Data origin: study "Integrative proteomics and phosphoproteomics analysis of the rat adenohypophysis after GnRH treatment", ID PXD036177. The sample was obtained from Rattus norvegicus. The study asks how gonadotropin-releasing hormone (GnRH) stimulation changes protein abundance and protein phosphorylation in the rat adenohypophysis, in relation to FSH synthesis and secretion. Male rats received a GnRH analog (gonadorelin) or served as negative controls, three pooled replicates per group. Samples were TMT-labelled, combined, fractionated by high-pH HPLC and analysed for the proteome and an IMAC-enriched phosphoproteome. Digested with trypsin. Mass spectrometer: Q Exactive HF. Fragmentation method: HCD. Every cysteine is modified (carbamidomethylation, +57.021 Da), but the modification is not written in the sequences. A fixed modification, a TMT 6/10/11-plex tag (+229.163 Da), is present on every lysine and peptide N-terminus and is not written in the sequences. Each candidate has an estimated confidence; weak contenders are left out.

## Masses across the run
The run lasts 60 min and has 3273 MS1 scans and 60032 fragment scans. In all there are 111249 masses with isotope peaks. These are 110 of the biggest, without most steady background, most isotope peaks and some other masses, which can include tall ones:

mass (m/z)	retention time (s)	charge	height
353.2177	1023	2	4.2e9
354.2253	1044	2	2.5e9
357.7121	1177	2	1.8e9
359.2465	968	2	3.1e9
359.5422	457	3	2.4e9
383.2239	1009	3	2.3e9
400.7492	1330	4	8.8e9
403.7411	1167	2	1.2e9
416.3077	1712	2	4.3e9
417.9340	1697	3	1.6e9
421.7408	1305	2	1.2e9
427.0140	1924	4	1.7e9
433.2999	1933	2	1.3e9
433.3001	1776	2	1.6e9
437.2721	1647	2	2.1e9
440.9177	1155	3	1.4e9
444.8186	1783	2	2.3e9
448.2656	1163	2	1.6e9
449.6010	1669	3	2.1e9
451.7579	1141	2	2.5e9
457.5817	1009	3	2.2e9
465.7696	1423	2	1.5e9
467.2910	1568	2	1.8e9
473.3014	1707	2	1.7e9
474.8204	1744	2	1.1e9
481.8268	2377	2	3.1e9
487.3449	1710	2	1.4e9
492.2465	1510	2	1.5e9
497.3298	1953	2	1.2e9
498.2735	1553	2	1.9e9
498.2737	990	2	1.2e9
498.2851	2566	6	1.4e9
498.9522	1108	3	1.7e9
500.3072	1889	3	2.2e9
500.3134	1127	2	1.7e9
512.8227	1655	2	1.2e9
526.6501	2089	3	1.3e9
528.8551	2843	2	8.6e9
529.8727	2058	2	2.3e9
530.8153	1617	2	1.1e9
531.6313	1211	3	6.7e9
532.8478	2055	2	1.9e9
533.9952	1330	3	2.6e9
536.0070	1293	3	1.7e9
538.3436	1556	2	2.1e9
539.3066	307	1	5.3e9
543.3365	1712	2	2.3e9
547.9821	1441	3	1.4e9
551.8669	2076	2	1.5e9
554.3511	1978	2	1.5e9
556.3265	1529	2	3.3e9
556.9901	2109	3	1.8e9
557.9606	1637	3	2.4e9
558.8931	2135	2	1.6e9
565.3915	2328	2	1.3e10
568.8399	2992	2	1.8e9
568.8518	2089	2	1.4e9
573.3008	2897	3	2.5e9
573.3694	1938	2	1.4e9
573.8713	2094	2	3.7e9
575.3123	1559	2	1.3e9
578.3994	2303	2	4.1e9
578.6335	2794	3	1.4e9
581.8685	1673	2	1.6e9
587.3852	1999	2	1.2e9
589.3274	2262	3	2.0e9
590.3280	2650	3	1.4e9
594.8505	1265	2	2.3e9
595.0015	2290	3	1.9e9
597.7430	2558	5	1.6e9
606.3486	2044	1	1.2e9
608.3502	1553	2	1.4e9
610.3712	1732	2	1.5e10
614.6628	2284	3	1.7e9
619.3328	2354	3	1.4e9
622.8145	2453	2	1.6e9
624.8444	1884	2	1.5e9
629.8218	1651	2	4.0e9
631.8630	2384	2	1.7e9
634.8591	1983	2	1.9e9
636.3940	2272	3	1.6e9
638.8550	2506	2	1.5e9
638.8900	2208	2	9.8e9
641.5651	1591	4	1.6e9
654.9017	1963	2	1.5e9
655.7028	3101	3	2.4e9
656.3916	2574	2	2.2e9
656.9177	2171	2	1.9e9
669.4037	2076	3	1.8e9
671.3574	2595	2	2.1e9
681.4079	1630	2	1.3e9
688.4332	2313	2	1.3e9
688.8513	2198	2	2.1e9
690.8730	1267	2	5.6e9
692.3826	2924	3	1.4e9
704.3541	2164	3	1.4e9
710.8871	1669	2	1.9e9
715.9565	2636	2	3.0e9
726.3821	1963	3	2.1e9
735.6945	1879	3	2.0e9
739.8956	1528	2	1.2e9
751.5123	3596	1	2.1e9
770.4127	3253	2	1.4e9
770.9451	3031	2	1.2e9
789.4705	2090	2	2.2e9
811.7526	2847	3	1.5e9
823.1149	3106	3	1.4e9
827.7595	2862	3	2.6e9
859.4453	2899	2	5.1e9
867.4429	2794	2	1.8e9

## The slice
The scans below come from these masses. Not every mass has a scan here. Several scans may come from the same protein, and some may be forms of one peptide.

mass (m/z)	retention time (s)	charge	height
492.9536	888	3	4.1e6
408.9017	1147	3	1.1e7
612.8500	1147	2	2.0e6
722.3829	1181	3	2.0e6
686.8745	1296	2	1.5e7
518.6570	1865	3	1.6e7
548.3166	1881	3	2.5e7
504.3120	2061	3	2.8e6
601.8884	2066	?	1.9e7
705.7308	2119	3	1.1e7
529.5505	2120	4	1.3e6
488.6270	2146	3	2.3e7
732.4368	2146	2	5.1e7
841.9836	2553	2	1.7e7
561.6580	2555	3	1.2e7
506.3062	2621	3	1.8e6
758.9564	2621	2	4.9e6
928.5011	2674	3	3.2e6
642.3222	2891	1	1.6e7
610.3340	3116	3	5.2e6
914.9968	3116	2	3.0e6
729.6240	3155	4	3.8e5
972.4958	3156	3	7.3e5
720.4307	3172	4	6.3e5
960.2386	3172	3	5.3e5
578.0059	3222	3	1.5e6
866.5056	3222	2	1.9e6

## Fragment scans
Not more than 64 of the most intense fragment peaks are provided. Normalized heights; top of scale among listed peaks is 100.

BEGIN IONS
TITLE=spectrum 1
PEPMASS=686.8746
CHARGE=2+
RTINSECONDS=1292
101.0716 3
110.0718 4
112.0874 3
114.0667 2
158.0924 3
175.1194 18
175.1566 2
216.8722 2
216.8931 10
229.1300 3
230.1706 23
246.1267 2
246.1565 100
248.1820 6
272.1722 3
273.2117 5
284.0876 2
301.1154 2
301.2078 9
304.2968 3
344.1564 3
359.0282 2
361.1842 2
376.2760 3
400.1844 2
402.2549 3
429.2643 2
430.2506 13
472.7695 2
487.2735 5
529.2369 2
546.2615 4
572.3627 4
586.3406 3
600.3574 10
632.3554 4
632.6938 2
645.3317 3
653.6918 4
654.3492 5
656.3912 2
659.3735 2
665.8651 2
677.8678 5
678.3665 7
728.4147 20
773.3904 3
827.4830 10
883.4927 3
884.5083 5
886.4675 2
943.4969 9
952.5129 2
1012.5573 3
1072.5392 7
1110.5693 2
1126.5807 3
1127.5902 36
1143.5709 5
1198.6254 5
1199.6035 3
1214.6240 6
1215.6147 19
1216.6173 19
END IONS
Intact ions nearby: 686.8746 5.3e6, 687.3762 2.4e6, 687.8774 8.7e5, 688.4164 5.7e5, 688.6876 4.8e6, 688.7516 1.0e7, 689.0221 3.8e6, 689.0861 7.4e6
Best match: AEGLQVGQDAR
Estimated confidence: 99%
Source protein: Ataxin 2-like (Atxn2l, A0A8J8XYP8)
Annotated peaks: y1 at 175.1194, y2 at 246.1565, y3 at 361.1842, y5 at 546.2615, y6 at 645.3317, y7 at 773.3904, y8 at 886.4675, y9 at 943.4969, y10 at 1072.5392, b1 at 301.2078, b2 at 430.2506, b3 at 487.2735, b4 at 600.3574, b5 at 728.4147, b6 at 827.4830, b7 at 884.5083, b8 at 1012.5573, b9 at 1127.5902, b10 at 1198.6254, y1-NH3 at 158.0924, y2-NH3 at 229.1300, y3-NH3 at 344.1564, y5-NH3 at 529.2369, b9-NH3 at 1110.5693, a1 at 273.2117, a2 at 402.2549, a4 at 572.3627, p-H2O 2+ at 677.8678, p-NH3 2+ at 678.3665, int GQD at 301.1154, int VGQD at 400.1844, imm(Q) at 101.0716, imm(R-NH3) at 112.0874, intact tag at 230.1706

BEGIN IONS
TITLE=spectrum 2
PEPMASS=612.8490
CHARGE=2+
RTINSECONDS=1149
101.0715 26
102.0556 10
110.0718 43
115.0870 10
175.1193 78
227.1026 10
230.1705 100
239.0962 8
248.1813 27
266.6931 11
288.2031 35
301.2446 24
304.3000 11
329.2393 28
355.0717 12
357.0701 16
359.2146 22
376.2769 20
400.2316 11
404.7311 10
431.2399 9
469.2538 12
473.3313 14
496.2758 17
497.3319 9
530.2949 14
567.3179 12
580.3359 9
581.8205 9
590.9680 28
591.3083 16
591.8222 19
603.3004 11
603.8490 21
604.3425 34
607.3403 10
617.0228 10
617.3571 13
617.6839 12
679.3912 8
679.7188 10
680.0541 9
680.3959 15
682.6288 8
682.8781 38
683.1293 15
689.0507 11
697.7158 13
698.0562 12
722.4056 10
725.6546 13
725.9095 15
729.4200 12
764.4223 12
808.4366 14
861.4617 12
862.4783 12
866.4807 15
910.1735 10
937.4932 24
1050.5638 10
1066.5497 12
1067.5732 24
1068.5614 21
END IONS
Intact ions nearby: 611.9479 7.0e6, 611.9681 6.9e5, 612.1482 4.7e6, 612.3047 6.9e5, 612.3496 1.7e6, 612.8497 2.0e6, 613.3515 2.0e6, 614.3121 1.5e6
Best match: EHALQELR
Estimated confidence: 99%
Source protein: Heat shock protein family A (Hsp70) member 12B (Hspa12b, A0A8I5Y935)
Annotated peaks: y1 at 175.1193, y2 at 288.2031, y6 at 729.4200, y7 at 866.4807, b1 at 359.2146, b2 at 496.2758, b3 at 567.3179, b4 at 680.3959, b5 at 808.4366, b5 2+ at 404.7311, b6 at 937.4932, b6 2+ at 469.2538, b7 at 1050.5638, p-H2O 2+ at 603.8490, p-NH3 2+ at 604.3425, imm(Q) at 101.0715, imm(E) at 102.0556, imm(H) at 110.0718, intact tag at 230.1705

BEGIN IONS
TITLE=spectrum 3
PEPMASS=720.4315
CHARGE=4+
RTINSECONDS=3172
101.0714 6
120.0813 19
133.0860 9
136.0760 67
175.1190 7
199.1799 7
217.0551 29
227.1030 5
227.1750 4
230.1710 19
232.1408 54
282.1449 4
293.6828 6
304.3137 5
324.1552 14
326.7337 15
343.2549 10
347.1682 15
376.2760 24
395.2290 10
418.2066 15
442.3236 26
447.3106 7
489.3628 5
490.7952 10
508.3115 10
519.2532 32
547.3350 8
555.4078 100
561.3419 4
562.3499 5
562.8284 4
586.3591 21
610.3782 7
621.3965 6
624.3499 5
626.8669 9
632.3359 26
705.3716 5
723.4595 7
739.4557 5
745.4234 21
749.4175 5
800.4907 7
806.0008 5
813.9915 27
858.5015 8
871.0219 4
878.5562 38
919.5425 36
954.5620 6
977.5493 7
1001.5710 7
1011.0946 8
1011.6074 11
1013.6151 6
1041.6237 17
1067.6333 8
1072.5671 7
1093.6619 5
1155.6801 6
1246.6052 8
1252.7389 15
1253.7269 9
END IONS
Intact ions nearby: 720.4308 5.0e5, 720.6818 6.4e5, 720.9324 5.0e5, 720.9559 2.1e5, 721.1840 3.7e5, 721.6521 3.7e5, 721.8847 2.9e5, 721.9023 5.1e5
Best match: IVLPPEYPMKPPSIILLTAN[+0.9840]GR
Estimated confidence: 99%
Source protein: Ubiquitin-conjugating enzyme E2, J1 (Ube2j1, A0A8I6A9S4)
Annotated peaks: y1 at 175.1190, y2 at 232.1408, y3 at 347.1682, y4 at 418.2066, y5 at 519.2532, y6 at 632.3359, y7 at 745.4234, y8 at 858.5015, y11 at 1155.6801, y12 at 1252.7389, y12 2+ at 626.8669, y14 2+ at 871.0219, y15 2+ at 919.5425, b1 at 343.2549, b2 at 442.3236, b3 at 555.4078, b6 at 878.5562, b7 at 1041.6237, b10 2+ at 813.9915, b13 2+ at 954.5620, b14 2+ at 1011.0946, b15 2+ at 1067.6333, int II-CO at 199.1799, int PE at 227.1030, int II at 227.1750, int PPS at 282.1449, int PPE at 324.1552, int PPSI at 395.2290, int PPSII at 508.3115, int PMK at 586.3591, int PPSIIL at 621.3965, imm(Y) at 136.0760, intact tag at 230.1710

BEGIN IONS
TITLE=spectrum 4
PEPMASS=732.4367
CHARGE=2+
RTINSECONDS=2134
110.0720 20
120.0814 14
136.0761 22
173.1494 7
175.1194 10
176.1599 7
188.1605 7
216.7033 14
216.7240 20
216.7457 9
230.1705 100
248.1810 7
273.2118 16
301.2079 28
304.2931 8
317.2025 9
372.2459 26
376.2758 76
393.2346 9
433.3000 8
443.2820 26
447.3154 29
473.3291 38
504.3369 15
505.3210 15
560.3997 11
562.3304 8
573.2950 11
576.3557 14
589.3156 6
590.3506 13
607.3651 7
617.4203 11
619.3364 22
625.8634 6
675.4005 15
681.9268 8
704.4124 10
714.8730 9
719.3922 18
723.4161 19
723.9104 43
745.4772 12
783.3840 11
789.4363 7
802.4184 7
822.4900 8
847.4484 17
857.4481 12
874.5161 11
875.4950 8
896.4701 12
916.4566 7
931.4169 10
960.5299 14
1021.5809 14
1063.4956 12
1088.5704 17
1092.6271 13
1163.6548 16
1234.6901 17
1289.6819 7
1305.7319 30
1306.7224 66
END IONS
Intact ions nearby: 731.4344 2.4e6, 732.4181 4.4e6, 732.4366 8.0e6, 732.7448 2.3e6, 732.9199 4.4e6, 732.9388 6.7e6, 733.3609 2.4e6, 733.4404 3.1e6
Best match: AAAFEQLQK
Estimated confidence: 99%
Source protein: Mitochondrial import receptor subunit TOM70 (Tomm70, Q75Q39)
Annotated peaks: y1 at 376.2758, y2 at 504.3369, y3 at 617.4203, y4 at 745.4772, y5 at 874.5161, y6 at 1021.5809, y7 at 1092.6271, y8 at 1163.6548, b1 at 301.2079, b2 at 372.2459, b3 at 443.2820, b4 at 590.3506, b5 at 719.3922, b6 at 847.4484, b7 at 960.5299, a1 at 273.2118, p-NH3 2+ at 723.9104, imm(F) at 120.0814, intact tag at 230.1705

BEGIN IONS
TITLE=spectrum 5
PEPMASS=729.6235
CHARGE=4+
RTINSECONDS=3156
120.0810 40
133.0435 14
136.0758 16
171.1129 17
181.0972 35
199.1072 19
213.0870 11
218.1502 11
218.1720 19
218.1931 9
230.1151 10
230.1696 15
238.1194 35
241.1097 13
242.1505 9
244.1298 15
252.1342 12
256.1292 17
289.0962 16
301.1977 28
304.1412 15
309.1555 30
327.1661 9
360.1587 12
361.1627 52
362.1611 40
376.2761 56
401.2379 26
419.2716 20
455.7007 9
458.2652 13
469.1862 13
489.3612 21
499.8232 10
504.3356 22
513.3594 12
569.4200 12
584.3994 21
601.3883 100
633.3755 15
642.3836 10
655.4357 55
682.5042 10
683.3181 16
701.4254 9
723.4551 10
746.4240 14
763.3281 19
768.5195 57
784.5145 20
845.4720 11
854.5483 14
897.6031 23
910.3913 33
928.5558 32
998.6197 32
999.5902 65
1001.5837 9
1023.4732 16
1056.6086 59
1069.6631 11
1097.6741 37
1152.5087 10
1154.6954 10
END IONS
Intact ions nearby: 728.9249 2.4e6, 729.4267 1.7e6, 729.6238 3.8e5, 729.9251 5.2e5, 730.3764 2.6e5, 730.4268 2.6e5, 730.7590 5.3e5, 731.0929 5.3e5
Best match: GCDSNFIENVLGYPDFGSIPQK
Estimated confidence: 90%
Source protein: SEC24 homolog B, COPII coat complex component (Sec24b, A0ABK0LR69)
Annotated peaks: y1 at 376.2761, y2 at 504.3356, y3 at 601.3883, y3 2+ at 301.1977, b5 at 763.3281, b6 at 910.3913, b7 at 1023.4732, b8 at 1152.5087, int PDF at 360.1587, imm(F) at 120.0810, imm(C(cam)) at 133.0435, imm(Y) at 136.0758, intact tag at 230.1696

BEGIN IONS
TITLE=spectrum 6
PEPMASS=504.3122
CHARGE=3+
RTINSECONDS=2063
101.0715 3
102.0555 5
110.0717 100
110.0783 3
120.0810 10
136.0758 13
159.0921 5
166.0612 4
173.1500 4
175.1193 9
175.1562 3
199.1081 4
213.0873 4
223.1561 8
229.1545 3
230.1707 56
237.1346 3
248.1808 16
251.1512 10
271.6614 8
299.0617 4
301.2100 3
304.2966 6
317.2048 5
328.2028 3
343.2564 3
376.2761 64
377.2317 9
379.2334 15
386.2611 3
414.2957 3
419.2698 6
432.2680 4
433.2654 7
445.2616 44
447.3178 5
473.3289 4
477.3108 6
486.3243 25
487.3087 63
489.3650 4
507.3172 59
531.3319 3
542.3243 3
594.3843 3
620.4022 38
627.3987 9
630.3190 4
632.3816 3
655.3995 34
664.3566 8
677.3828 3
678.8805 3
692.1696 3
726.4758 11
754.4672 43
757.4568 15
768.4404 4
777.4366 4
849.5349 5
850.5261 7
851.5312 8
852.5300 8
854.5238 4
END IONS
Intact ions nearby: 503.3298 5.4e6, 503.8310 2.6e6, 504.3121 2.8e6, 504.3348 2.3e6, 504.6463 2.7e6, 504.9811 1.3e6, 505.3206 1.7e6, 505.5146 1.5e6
Best match: SQPLVHLMK
Estimated confidence: 99%
Source protein: SEC24 homolog B, COPII coat complex component (Sec24b, A0ABK0LR69)
Annotated peaks: y1 at 376.2761, y2 at 507.3172, y3 at 620.4022, y4 at 757.4568, y4 2+ at 379.2334, b1 at 317.2048, b2 at 445.2616, b4 at 655.3995, b5 at 754.4672, a5 at 726.4758, int HL-CO at 223.1561, int VH at 237.1346, int HL at 251.1512, imm(Q) at 101.0715, imm(H) at 110.0717, intact tag at 230.1707

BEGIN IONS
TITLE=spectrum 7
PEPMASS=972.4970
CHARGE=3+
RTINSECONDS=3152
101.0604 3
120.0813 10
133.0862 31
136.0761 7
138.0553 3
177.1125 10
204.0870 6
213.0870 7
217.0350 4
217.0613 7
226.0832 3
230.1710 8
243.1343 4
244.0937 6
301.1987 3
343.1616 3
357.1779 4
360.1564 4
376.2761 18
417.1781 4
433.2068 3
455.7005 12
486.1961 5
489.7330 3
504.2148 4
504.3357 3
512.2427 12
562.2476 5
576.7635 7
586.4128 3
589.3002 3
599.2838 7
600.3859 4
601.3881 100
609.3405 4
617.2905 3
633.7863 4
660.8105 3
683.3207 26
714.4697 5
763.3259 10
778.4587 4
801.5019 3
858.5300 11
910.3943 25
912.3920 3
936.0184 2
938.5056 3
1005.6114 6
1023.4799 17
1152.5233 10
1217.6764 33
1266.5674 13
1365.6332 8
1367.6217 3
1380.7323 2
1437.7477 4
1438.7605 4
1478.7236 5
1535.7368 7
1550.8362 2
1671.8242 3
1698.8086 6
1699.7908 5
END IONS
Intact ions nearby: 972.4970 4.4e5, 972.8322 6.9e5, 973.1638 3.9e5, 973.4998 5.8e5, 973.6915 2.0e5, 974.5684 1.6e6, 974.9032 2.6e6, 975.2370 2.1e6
Same neutral mass as scan 5, in a different charge state and at about the same time. Shared peaks include that scan's b5, b6, b7, b8, y1, y2, y3 and y3 2+.
Best match: GCDSNFIENVLGYPDFGSIPQK
Estimated confidence: 99%
Source protein: SEC24 homolog B, COPII coat complex component (Sec24b, A0ABK0LR69)
Annotated peaks: y1 at 376.2761, y2 at 504.3357, y3 at 601.3881, y3 2+ at 301.1987, y4 at 714.4697, y5 at 801.5019, y6 at 858.5300, y9 at 1217.6764, y9 2+ at 609.3405, y10 at 1380.7323, y11 at 1437.7477, y12 at 1550.8362, b3 at 562.2476, b5 at 763.3259, b6 at 910.3943, b7 at 1023.4799, b8 at 1152.5233, b9 at 1266.5674, b10 at 1365.6332, b11 at 1478.7236, b12 at 1535.7368, b13 at 1698.8086, int PD at 213.0870, int EN-H2O at 226.0832, int IE at 243.1343, int EN at 244.0937, int ENV at 343.1616, int IEN at 357.1779, int PDF at 360.1564, int PDFG at 417.1781, int PDFGSI at 617.2905, imm(F) at 120.0813, imm(Y) at 136.0761, intact tag at 230.1710, y11 iso1 at 1438.7605

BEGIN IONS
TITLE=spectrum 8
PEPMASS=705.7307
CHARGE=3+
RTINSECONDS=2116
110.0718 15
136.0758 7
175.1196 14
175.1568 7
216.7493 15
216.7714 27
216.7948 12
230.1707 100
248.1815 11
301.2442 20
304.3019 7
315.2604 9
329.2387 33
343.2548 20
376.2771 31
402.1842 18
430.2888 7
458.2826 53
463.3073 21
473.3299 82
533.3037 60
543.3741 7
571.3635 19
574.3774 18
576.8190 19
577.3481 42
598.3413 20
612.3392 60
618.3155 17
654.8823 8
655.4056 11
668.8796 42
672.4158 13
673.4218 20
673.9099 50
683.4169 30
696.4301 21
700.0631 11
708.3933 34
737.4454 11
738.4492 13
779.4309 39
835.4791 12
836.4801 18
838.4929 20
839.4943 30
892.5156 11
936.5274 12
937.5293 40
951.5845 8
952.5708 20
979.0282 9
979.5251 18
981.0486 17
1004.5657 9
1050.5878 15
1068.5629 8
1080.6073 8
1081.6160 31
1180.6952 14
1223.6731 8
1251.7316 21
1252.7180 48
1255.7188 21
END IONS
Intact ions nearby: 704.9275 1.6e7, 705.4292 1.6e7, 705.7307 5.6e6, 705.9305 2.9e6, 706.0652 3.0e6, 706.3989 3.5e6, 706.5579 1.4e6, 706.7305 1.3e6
Best match: DKFTDSAIAMNSK
Estimated confidence: 99%
Source protein: Ataxin 2-like (Atxn2l, A0A8J8XYP8)
Annotated peaks: y1 at 376.2771, y2 at 463.3073, y3 at 577.3481, y4 at 708.3933, y5 at 779.4309, y6 at 892.5156, y8 at 1050.5878, b5 2+ at 533.3037, b6 2+ at 576.8190, b7 at 1223.6731, b7 2+ at 612.3392, b8 2+ at 668.8796, intact tag at 230.1707
Looks chimeric with: VEITYTPK, charge 2, m/z 704.93; its peaks: b2 at 458.2826, y2 at 473.3299, b3 at 571.3635, y3 at 574.3774, b4 at 672.4158, y4 at 737.4454, b5 at 835.4791, y5 at 838.4929, b6 at 936.5274

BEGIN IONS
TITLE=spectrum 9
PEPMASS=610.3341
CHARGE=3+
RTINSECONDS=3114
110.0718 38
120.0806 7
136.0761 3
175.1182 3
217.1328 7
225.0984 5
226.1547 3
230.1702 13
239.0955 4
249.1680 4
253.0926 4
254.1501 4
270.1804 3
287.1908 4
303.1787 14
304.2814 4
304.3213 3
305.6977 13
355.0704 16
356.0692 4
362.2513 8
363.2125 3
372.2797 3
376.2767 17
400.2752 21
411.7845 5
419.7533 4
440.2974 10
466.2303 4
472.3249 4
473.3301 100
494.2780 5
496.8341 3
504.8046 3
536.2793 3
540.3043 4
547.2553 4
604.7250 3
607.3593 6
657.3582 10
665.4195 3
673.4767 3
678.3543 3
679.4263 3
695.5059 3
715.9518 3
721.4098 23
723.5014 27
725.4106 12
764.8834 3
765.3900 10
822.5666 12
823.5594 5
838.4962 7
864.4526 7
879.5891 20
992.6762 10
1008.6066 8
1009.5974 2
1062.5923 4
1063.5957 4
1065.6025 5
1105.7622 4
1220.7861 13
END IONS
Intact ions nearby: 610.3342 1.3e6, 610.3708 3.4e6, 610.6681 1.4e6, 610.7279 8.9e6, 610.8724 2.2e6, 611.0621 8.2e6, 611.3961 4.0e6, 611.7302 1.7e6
Best match: TYINPFVSFIDQR
Estimated confidence: 90%
Source protein: SEC24 homolog B, COPII coat complex component (Sec24b, A0ABK0LR69)
Annotated peaks: y1 at 175.1182, y2 at 303.1787, y5 at 678.3543, y6 at 765.3900, y7 at 864.4526, b2 at 494.2780, b3 at 607.3593, b4 at 721.4098, imm(F) at 120.0806, imm(Y) at 136.0761, intact tag at 230.1702
Looks chimeric with: GIPILVGLLDHPK, charge 3, m/z 610.73; its peaks: y1 at 376.2767, b2 at 400.2752, y2 at 473.3301, y4 at 725.4106, b6 at 822.5666, y5 at 838.4962, b7 at 879.5891, y7 at 1008.6066

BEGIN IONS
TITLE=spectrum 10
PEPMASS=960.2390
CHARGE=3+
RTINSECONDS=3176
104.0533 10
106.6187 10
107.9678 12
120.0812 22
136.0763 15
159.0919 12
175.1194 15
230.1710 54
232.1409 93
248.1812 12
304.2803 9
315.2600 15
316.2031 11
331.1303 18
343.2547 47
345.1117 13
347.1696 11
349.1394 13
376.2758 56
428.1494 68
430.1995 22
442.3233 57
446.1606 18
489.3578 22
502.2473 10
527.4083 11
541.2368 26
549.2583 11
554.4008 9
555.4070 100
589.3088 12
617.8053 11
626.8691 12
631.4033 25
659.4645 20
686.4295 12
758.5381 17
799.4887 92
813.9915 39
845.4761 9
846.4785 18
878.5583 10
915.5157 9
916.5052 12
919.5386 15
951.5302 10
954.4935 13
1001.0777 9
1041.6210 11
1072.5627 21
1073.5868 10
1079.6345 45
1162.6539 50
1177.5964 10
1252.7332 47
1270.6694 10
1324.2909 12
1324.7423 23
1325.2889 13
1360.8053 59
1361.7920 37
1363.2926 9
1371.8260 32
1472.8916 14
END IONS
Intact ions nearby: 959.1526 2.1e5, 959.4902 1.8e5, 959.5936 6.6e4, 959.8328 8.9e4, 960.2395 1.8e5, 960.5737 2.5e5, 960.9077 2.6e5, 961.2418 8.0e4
The same neutral mass as scan 3, at another charge and at about the same time. The peaks in common include scan 3's b7, b10 2+, y1, y2, y3, y12, y12 2+ and y15 2+.
Best match: IVLPPEYPMKPPSIILLTAN[+0.9840]GR
Estimated confidence: 90%
Source protein: Ubiquitin-conjugating enzyme E2, J1 (Ube2j1, A0A8I6A9S4)
Annotated peaks: y1 at 175.1194, y2 at 232.1409, y3 at 347.1696, y12 at 1252.7332, y12 2+ at 626.8691, y15 2+ at 919.5386, y16 2+ at 1001.0777, y19 2+ at 1162.6539, b1 at 343.2547, b2 at 442.3233, b3 at 555.4070, b6 at 878.5583, b7 at 1041.6210, b10 2+ at 813.9915, b20 2+ at 1324.2909, a1 at 315.2600, a3 at 527.4083, imm(M) at 104.0533, imm(Y) at 136.0763, intact tag at 230.1710

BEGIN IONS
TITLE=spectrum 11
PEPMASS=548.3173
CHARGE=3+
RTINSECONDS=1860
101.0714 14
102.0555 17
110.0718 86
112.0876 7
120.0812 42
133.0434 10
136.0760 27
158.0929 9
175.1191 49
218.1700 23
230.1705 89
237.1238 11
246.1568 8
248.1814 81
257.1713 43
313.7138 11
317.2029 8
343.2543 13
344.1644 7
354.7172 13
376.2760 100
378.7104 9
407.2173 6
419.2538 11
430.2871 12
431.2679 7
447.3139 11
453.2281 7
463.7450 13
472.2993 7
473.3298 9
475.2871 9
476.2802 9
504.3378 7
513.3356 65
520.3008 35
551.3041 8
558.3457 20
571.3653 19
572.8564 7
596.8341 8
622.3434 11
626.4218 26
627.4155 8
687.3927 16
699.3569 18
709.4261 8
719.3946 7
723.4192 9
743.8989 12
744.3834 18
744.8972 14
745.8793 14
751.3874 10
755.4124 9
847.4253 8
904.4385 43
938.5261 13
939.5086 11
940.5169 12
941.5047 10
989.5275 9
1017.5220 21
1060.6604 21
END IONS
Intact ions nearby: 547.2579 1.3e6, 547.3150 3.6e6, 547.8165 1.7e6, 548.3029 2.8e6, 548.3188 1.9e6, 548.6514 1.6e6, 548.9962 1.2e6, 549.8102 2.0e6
Best match: SLQECGILHK
Estimated confidence: 99%
Source protein: UBX domain-containing protein 10 (Ubxn10, G3V606)
Annotated peaks: y1 at 376.2760, y2 at 513.3356, y2 2+ at 257.1713, y3 at 626.4218, y3 2+ at 313.7138, b1 at 317.2029, b2 at 430.2871, b3 at 558.3457, b4 at 687.3927, b5 at 847.4253, b6 at 904.4385, b7 at 1017.5220, a7 at 989.5275, imm(Q) at 101.0714, imm(E) at 102.0555, imm(H) at 110.0718, imm(C(cam)) at 133.0434, intact tag at 230.1705

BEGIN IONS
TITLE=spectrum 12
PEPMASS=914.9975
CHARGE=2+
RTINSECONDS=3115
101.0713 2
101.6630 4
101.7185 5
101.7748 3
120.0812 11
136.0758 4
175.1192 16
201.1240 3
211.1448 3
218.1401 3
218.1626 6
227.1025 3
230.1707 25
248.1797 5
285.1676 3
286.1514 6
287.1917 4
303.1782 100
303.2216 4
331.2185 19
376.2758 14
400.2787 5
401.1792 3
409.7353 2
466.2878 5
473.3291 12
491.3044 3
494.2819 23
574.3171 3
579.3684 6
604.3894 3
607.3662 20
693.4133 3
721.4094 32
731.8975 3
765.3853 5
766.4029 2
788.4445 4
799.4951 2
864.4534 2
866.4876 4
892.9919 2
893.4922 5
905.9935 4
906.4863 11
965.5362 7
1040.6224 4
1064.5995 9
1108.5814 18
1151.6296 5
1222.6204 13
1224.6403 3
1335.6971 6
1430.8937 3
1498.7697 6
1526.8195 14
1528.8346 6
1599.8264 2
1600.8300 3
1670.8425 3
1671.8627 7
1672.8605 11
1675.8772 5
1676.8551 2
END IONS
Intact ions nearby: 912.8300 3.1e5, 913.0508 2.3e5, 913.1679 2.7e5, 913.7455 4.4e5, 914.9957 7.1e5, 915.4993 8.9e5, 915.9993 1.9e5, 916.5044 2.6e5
The same neutral mass as scan 9, at another charge and at about the same time. Recurring here: scan 9's b2, b3, b4, y1, y2, y6 and y7.
Best match: TYINPFVSFIDQR
Estimated confidence: 99%
Source protein: SEC24 homolog B, COPII coat complex component (Sec24b, A0ABK0LR69)
Annotated peaks: y1 at 175.1192, y2 at 303.1782, y6 at 765.3853, y7 at 864.4534, y9 at 1108.5814, y10 at 1222.6204, y11 at 1335.6971, y12 at 1498.7697, b1 at 331.2185, b2 at 494.2819, b3 at 607.3662, b4 at 721.4094, b6 at 965.5362, b7 at 1064.5995, b8 at 1151.6296, b11 at 1526.8195, y2-H2O at 285.1676, y2-NH3 at 286.1514, y3-NH3 at 401.1792, a1 at 303.2216, a2 at 466.2878, a3 at 579.3684, a4 at 693.4133, p-H2O 2+ at 905.9935, p-NH3 2+ at 906.4863, imm(Q) at 101.0713, imm(F) at 120.0812, imm(Y) at 136.0758, intact tag at 230.1707

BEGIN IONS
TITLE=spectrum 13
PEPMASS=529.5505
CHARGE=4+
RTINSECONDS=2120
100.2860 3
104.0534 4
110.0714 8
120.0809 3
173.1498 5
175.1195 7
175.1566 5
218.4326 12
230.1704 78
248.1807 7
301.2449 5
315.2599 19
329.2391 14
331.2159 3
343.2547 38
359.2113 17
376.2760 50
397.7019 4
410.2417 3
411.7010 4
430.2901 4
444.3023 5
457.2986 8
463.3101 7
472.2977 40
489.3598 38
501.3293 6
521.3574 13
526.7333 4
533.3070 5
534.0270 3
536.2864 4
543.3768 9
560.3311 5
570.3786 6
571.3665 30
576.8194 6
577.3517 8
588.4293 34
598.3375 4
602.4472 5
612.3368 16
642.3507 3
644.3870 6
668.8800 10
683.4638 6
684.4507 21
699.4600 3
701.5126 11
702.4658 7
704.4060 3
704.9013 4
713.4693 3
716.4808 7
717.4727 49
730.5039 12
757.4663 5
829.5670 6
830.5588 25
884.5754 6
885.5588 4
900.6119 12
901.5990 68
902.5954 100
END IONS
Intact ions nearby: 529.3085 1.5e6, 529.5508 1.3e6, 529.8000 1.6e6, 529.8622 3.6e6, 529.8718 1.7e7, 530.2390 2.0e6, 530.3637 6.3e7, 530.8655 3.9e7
Same neutral mass as scan 8, at another charge and at about the same time. Shared peaks include that scan's b5 2+, b6 2+, b7 2+, b8 2+, y1, y2 and y3.
Best match: DKFTDSAIAMNSK
Estimated confidence: 99%
Source protein: Ataxin 2-like (Atxn2l, A0A8J8XYP8)
Annotated peaks: y1 at 376.2760, y2 at 463.3101, y3 at 577.3517, b2 at 702.4658, b5 2+ at 533.3070, b6 2+ at 576.8194, b7 2+ at 612.3368, b8 2+ at 668.8800, b9 2+ at 704.4060, y3-NH3 at 560.3311, b2-H2O at 684.4507, imm(M) at 104.0534, imm(F) at 120.0809, intact tag at 230.1704, b9 2+ iso1 at 704.9013

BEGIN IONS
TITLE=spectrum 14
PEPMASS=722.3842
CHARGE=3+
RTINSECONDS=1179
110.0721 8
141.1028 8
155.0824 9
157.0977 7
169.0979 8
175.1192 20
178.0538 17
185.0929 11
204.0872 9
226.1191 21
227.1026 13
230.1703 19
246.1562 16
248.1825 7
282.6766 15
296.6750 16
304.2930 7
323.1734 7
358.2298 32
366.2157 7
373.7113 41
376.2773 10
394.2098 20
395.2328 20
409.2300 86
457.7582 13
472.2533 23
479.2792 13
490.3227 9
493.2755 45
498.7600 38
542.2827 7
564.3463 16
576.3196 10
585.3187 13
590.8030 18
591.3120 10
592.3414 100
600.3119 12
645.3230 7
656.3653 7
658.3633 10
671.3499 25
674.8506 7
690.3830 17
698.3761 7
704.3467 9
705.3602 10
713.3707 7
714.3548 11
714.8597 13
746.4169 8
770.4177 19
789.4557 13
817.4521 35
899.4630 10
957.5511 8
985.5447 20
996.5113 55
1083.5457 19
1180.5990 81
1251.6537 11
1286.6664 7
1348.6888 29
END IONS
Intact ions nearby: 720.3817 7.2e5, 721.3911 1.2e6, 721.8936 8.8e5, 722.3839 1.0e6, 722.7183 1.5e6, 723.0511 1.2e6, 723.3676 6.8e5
Best match: QPHPGAPAPSPEVAQPEAR
Estimated confidence: 99%
Source protein: Leukocyte receptor cluster member 9 (Leng9, A0A8I5ZW03)
Annotated peaks: y1 at 175.1192, y2 at 246.1562, y4 at 472.2533, y5 at 600.3119, y6 at 671.3499, y7 at 770.4177, y8 at 899.4630, y9 at 996.5113, y9 2+ at 498.7600, y10 at 1083.5457, y11 at 1180.5990, y11 2+ at 590.8030, y13 at 1348.6888, y13 2+ at 674.8506, b1 at 358.2298, b3 at 592.3414, b3 2+ at 296.6750, b5 at 746.4169, b5 2+ at 373.7113, b6 at 817.4521, b6 2+ at 409.2300, b7 2+ at 457.7582, b8 at 985.5447, b8 2+ at 493.2755, b10 2+ at 585.3187, a3 at 564.3463, a6 at 789.4557, a8 at 957.5511, int AP-CO at 141.1028, int PG at 155.0824, int PS-CO at 157.0977, int AP at 169.0979, int PS at 185.0929, int QP at 226.1191, int PE at 227.1026, int PGAP at 323.1734, int PGAPA at 394.2098, imm(H) at 110.0721, intact tag at 230.1703

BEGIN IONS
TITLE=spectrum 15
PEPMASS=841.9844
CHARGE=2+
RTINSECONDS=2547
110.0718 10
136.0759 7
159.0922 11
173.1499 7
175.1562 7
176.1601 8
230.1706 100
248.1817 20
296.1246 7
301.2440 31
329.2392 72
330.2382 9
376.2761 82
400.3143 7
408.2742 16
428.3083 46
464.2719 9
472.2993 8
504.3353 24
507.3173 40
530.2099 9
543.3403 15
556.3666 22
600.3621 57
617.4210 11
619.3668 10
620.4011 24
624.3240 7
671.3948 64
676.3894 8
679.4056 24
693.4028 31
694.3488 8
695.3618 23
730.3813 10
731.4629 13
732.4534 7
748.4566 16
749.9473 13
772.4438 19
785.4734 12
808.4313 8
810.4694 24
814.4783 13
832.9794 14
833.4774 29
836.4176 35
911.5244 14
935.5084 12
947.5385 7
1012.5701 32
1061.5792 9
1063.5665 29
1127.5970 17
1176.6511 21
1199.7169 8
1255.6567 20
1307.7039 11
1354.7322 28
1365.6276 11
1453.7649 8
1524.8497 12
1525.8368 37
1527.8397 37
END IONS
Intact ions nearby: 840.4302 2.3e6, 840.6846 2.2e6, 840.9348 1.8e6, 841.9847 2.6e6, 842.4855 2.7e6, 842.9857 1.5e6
Best match: VVQDTYQIMK
Estimated confidence: 99%
Source protein: Hepatocyte growth factor-regulated tyrosine kinase substrate (Hgs, Q9JJ50)
Annotated peaks: y1 at 376.2761, y2 at 507.3173, y3 at 620.4011, y4 at 748.4566, y5 at 911.5244, y6 at 1012.5701, y7 at 1127.5970, y8 at 1255.6567, y9 at 1354.7322, b1 at 329.2392, b2 at 428.3083, b3 at 556.3666, b4 at 671.3948, b5 at 772.4438, b6 at 935.5084, b7 at 1063.5665, b8 at 1176.6511, a1 at 301.2440, a2 at 400.3143, p-H2O 2+ at 832.9794, p-NH3 2+ at 833.4774, imm(Y) at 136.0759, intact tag at 230.1706

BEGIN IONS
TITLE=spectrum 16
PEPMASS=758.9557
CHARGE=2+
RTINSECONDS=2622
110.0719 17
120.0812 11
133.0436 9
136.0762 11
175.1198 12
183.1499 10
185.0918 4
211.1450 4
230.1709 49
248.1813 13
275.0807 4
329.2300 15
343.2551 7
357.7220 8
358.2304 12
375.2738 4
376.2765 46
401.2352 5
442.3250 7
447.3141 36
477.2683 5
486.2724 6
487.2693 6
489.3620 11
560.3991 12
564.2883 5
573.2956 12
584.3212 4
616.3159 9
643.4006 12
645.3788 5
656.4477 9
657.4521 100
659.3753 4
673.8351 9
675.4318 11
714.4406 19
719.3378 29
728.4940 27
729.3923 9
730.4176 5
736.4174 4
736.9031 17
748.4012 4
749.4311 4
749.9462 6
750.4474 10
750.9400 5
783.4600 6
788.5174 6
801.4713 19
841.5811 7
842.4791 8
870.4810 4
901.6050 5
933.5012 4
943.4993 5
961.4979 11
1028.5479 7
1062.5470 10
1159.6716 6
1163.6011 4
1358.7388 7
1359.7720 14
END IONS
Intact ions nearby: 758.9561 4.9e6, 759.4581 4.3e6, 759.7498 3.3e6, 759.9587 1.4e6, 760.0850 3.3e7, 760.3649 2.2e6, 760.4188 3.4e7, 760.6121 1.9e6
Best match: QEELLGELK
Estimated confidence: 99%
Source protein: URI1, prefoldin-like chaperone (Uri1, A0ABK0M3M5)
Annotated peaks: y1 at 376.2765, y2 at 489.3620, y4 at 675.4318, y5 at 788.5174, y6 at 901.6050, y8 at 1159.6716, b1 at 358.2304, b2 at 487.2693, b3 at 616.3159, b4 at 729.3923, b5 at 842.4791, b7 at 1028.5479, p-H2O 2+ at 749.9462, p-NH3 2+ at 750.4474, intact tag at 230.1709

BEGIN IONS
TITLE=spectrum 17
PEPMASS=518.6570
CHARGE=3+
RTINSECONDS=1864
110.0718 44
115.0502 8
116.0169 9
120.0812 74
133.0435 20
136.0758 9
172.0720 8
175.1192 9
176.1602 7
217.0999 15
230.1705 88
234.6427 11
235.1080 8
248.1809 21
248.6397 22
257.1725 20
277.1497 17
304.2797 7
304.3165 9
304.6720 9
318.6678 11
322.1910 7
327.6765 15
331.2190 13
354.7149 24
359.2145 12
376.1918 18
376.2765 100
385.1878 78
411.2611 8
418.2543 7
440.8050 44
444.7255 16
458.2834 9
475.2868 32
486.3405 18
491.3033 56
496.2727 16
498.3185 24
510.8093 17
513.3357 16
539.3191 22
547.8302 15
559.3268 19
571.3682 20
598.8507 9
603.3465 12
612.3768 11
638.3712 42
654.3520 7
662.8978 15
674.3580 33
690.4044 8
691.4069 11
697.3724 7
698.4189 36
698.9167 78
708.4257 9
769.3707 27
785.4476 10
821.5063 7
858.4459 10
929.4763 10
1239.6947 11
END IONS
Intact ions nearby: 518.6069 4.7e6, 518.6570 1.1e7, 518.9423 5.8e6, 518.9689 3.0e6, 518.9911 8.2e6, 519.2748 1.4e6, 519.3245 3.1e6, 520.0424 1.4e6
Best match: TIDDFKK
Estimated confidence: 50%
Source protein: URI1, prefoldin-like chaperone (Uri1, A0ABK0M3M5), if the peptide is right
Annotated peaks: y1 at 376.2765, y3 2+ at 440.8050, y4 2+ at 498.3185, y6 2+ at 612.3768, b1 at 331.2190, b3 at 559.3268, b4 at 674.3580, imm(F) at 120.0812, intact tag at 230.1705

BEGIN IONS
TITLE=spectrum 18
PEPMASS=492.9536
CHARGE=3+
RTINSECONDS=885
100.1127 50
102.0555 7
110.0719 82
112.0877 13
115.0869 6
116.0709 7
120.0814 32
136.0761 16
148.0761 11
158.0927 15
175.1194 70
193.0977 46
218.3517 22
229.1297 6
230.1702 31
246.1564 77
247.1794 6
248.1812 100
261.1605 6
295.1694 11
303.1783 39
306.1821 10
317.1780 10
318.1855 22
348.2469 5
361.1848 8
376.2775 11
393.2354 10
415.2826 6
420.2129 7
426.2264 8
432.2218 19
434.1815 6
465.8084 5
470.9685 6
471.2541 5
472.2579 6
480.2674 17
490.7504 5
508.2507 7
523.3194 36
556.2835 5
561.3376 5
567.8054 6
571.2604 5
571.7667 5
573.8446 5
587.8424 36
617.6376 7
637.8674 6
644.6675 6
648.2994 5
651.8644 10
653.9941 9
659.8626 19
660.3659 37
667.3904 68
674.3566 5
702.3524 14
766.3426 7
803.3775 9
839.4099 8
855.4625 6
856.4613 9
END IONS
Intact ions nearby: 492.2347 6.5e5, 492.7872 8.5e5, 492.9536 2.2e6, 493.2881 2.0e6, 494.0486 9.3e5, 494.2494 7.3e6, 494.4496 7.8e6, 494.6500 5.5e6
Best match: IKETDEQR
Estimated confidence: 99%
Source protein: DNA 5'-3' helicase (Ercc2, A0A8I6AH26)
Annotated peaks: y1 at 175.1194, y2 at 303.1783, y3 at 432.2218, y5 at 648.2994, y7 2+ at 567.8054, b3 2+ at 415.2826, b4 2+ at 465.8084, b5 2+ at 523.3194, b6 2+ at 587.8424, b7 2+ at 651.8644, y1-NH3 at 158.0927, imm(E) at 102.0555, imm(R-NH3) at 112.0877, intact tag at 230.1702

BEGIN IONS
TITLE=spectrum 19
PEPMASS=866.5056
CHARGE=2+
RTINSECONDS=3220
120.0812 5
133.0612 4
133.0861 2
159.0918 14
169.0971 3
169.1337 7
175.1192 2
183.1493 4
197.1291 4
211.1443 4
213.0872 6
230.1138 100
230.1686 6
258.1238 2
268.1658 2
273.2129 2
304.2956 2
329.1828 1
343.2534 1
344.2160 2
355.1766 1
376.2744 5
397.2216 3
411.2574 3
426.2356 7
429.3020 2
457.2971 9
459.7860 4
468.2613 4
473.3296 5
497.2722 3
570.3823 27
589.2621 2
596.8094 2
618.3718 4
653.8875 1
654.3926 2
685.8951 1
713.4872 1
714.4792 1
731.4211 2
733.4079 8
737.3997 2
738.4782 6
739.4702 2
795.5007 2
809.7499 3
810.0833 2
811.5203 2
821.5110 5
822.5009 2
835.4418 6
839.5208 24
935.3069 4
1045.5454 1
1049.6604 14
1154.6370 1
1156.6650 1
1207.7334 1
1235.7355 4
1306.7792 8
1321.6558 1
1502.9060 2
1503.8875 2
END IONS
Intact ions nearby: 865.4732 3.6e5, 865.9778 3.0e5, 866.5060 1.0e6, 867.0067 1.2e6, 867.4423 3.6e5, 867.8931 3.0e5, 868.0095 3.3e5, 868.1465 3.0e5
Best match: NILPATPIWAPVPN
Estimated confidence: 99%
Source protein: SEC24 homolog B, COPII coat complex component (Sec24b, A0ABK0LR69)
Annotated peaks: y1 at 133.0612, y2 at 230.1138, y3 at 329.1828, y4 at 426.2356, y5 at 497.2722, b1 at 344.2160, b2 at 457.2971, b3 at 570.3823, b5 at 738.4782, b6 at 839.5208, b8 at 1049.6604, b9 at 1235.7355, b10 at 1306.7792, b12 at 1502.9060, y2-NH3 at 213.0872, b6-H2O at 821.5110, b6-NH3 at 822.5009, a2 at 429.3020, a6 at 811.5203, int PA at 169.0971, int PV-CO at 169.1337, int LP-CO at 183.1493, int PV at 197.1291, int LP at 211.1443, int WA at 258.1238, int APV at 268.1658, int WAP at 355.1766, int PIW at 397.2216, int PIWA at 468.2613, imm(W) at 159.0918, intact tag at 230.1686

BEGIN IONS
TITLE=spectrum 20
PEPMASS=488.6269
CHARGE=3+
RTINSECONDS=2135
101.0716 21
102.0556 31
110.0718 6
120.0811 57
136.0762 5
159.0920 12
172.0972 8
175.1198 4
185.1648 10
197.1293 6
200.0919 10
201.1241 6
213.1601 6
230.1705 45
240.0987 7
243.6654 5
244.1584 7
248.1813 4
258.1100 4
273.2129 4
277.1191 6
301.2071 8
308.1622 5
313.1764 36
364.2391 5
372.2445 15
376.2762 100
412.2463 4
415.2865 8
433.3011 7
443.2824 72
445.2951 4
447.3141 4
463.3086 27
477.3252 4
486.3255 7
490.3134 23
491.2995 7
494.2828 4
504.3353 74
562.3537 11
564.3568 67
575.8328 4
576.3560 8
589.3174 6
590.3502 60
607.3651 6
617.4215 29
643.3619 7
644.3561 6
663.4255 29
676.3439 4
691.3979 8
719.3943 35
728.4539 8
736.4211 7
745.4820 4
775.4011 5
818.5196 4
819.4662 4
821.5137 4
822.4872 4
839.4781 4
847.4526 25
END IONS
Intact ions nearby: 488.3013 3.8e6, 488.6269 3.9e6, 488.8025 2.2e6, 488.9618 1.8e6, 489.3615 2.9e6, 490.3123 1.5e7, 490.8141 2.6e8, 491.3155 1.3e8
The same neutral mass as scan 4, in a different charge state and at about the same time. Shared peaks include scan 4's b3, b4, b5, b6, y1, y2, y3 and y4.
Best match: AAAFEQLQK
Estimated confidence: 99%
Source protein: Mitochondrial import receptor subunit TOM70 (Tomm70, Q75Q39)
Annotated peaks: y1 at 376.2762, y2 at 504.3353, y3 at 617.4215, y4 at 745.4820, b1 at 301.2071, b2 at 372.2445, b3 at 443.2824, b4 at 590.3502, b5 at 719.3943, b6 at 847.4526, y2-H2O at 486.3255, y2-NH3 2+ at 244.1584, y4-NH3 at 728.4539, a1 at 273.2129, a3 at 415.2865, a4 at 562.3537, a5 at 691.3979, int EQ-H2O at 240.0987, int EQ at 258.1100, int FE at 277.1191, imm(Q) at 101.0716, imm(E) at 102.0556, imm(F) at 120.0811, intact tag at 230.1705

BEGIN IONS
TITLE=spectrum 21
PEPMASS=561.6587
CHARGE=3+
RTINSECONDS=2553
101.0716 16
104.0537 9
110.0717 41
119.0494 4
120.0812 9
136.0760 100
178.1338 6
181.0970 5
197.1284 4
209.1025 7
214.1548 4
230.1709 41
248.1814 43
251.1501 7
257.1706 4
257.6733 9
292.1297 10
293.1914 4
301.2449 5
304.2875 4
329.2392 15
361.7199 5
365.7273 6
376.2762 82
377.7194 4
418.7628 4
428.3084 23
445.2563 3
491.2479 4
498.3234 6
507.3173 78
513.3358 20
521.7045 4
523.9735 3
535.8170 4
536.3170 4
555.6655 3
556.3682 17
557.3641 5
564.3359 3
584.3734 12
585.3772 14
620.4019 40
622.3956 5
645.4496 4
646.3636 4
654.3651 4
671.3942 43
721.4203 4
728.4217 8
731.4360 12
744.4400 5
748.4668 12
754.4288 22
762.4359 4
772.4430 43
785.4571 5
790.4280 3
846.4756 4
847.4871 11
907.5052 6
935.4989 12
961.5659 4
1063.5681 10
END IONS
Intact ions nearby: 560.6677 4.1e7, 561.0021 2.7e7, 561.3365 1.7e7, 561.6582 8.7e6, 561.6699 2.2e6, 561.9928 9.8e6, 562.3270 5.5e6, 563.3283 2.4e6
Same neutral mass as scan 15, in a different charge state and at about the same time. Recurring here: scan 15's b4, b5, b6, b7, y1, y2, y3 and y4.
Best match: VVQDTYQIMK
Estimated confidence: 99%
Source protein: Hepatocyte growth factor-regulated tyrosine kinase substrate (Hgs, Q9JJ50)
Annotated peaks: y1 at 376.2762, y2 at 507.3173, y3 at 620.4019, y4 at 748.4668, b1 at 329.2392, b2 at 428.3084, b3 at 556.3682, b4 at 671.3942, b5 at 772.4430, b6 at 935.4989, b7 at 1063.5681, y4-NH3 at 731.4360, b4-NH3 at 654.3651, b5-H2O at 754.4288, a1 at 301.2449, a6 at 907.5052, int YQ at 292.1297, imm(Q) at 101.0716, imm(M) at 104.0537, imm(Y) at 136.0760, intact tag at 230.1709

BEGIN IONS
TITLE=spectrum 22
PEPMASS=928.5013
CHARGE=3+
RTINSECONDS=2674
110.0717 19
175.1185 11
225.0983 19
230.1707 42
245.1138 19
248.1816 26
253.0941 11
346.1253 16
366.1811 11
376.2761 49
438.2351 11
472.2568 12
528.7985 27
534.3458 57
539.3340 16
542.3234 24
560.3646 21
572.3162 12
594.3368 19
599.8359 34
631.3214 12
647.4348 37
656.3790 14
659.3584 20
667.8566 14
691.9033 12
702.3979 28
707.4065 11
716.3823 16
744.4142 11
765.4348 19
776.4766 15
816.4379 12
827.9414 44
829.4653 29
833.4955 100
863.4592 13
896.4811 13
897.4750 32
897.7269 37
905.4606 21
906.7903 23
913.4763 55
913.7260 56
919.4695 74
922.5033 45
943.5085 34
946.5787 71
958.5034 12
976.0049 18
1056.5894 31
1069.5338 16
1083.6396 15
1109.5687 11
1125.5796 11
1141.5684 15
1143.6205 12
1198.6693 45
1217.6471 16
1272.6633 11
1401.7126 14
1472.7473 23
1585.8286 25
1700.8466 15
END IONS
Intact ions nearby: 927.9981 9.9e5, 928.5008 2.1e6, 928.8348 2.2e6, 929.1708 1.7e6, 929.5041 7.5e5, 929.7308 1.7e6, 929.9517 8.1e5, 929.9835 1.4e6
Best match: AQTEGINISEEALN[+0.9840]HLGEIGTK
Estimated confidence: 99%
Source protein: RuvB-like 1 (Ruvbl1, P60123)
Annotated peaks: y1 at 376.2761, y3 at 534.3458, y4 at 647.4348, y5 at 776.4766, y6 at 833.4955, y7 at 946.5787, y8 at 1083.6396, y8 2+ at 542.3234, y9 at 1198.6693, y9 2+ at 599.8359, y10 2+ at 656.3790, y11 2+ at 691.9033, b4 at 659.3584, b5 at 716.3823, b6 at 829.4653, b7 at 943.5085, b8 at 1056.5894, b9 at 1143.6205, b10 at 1272.6633, b11 at 1401.7126, b12 at 1472.7473, b13 at 1585.8286, b14 at 1700.8466, b15 2+ at 919.4695, b16 2+ at 976.0049, b19 2+ at 1125.5796, p-H2O 3+ at 922.5033, int N[+0.9840]H-CO at 225.0983, int N[+0.9840]H at 253.0941, int SEE at 346.1253, int LN[+0.9840]H at 366.1811, imm(H) at 110.0717, intact tag at 230.1707

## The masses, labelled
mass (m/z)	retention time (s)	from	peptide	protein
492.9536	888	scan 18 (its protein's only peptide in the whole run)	IKETDEQR	Ercc2 (rests on one peptide)
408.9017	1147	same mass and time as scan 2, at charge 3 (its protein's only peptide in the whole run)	EHALQELR	Hspa12b (rests on one peptide)
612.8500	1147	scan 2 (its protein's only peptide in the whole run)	EHALQELR	Hspa12b (rests on one peptide)
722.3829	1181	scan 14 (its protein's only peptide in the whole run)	QPHPGAPAPSPEVAQPEAR	Leng9 (rests on one peptide)
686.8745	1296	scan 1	AEGLQVGQDAR	Atxn2l
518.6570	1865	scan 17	TIDDFKK (only a guess)	Uri1, if the peptide is right
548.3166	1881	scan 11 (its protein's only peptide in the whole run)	SLQECGILHK	Ubxn10 (rests on one peptide)
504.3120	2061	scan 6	SQPLVHLMK	Sec24b
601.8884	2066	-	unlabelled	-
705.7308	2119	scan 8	DKFTDSAIAMNSK	Atxn2l
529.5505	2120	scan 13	DKFTDSAIAMNSK	Atxn2l
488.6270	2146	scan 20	AAAFEQLQK	Tomm70
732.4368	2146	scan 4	AAAFEQLQK	Tomm70
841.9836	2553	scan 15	VVQDTYQIMK	Hgs
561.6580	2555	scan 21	VVQDTYQIMK	Hgs
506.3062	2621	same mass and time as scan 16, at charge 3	QEELLGELK	Uri1
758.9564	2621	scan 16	QEELLGELK	Uri1
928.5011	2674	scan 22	AQTEGINISEEALN[+0.9840]HLGEIGTK	Ruvbl1
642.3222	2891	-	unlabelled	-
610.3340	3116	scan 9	TYINPFVSFIDQR	Sec24b
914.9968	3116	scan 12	TYINPFVSFIDQR	Sec24b
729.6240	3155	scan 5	GCDSNFIENVLGYPDFGSIPQK	Sec24b
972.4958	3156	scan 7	GCDSNFIENVLGYPDFGSIPQK	Sec24b
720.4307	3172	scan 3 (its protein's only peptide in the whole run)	IVLPPEYPMKPPSIILLTAN[+0.9840]GR	Ube2j1 (rests on one peptide)
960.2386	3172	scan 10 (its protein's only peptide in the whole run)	IVLPPEYPMKPPSIILLTAN[+0.9840]GR	Ube2j1 (rests on one peptide)
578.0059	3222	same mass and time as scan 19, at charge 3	NILPATPIWAPVPN	Sec24b
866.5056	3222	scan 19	NILPATPIWAPVPN	Sec24b

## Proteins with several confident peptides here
- Scans 1, 8 and 13: 2 peptides of Ataxin 2-like (Atxn2l, A0A8J8XYP8). These scans cover residues 204-216 and 1065-1075 of its 1080 residues.
- Scans 5, 6, 7, 9, 12 and 19: 4 peptides of SEC24 homolog B, COPII coat complex component (Sec24b, A0ABK0LR69). These scans cover residues 548-561, 626-638, 1123-1131 and 1190-1211 of its 1284 residues.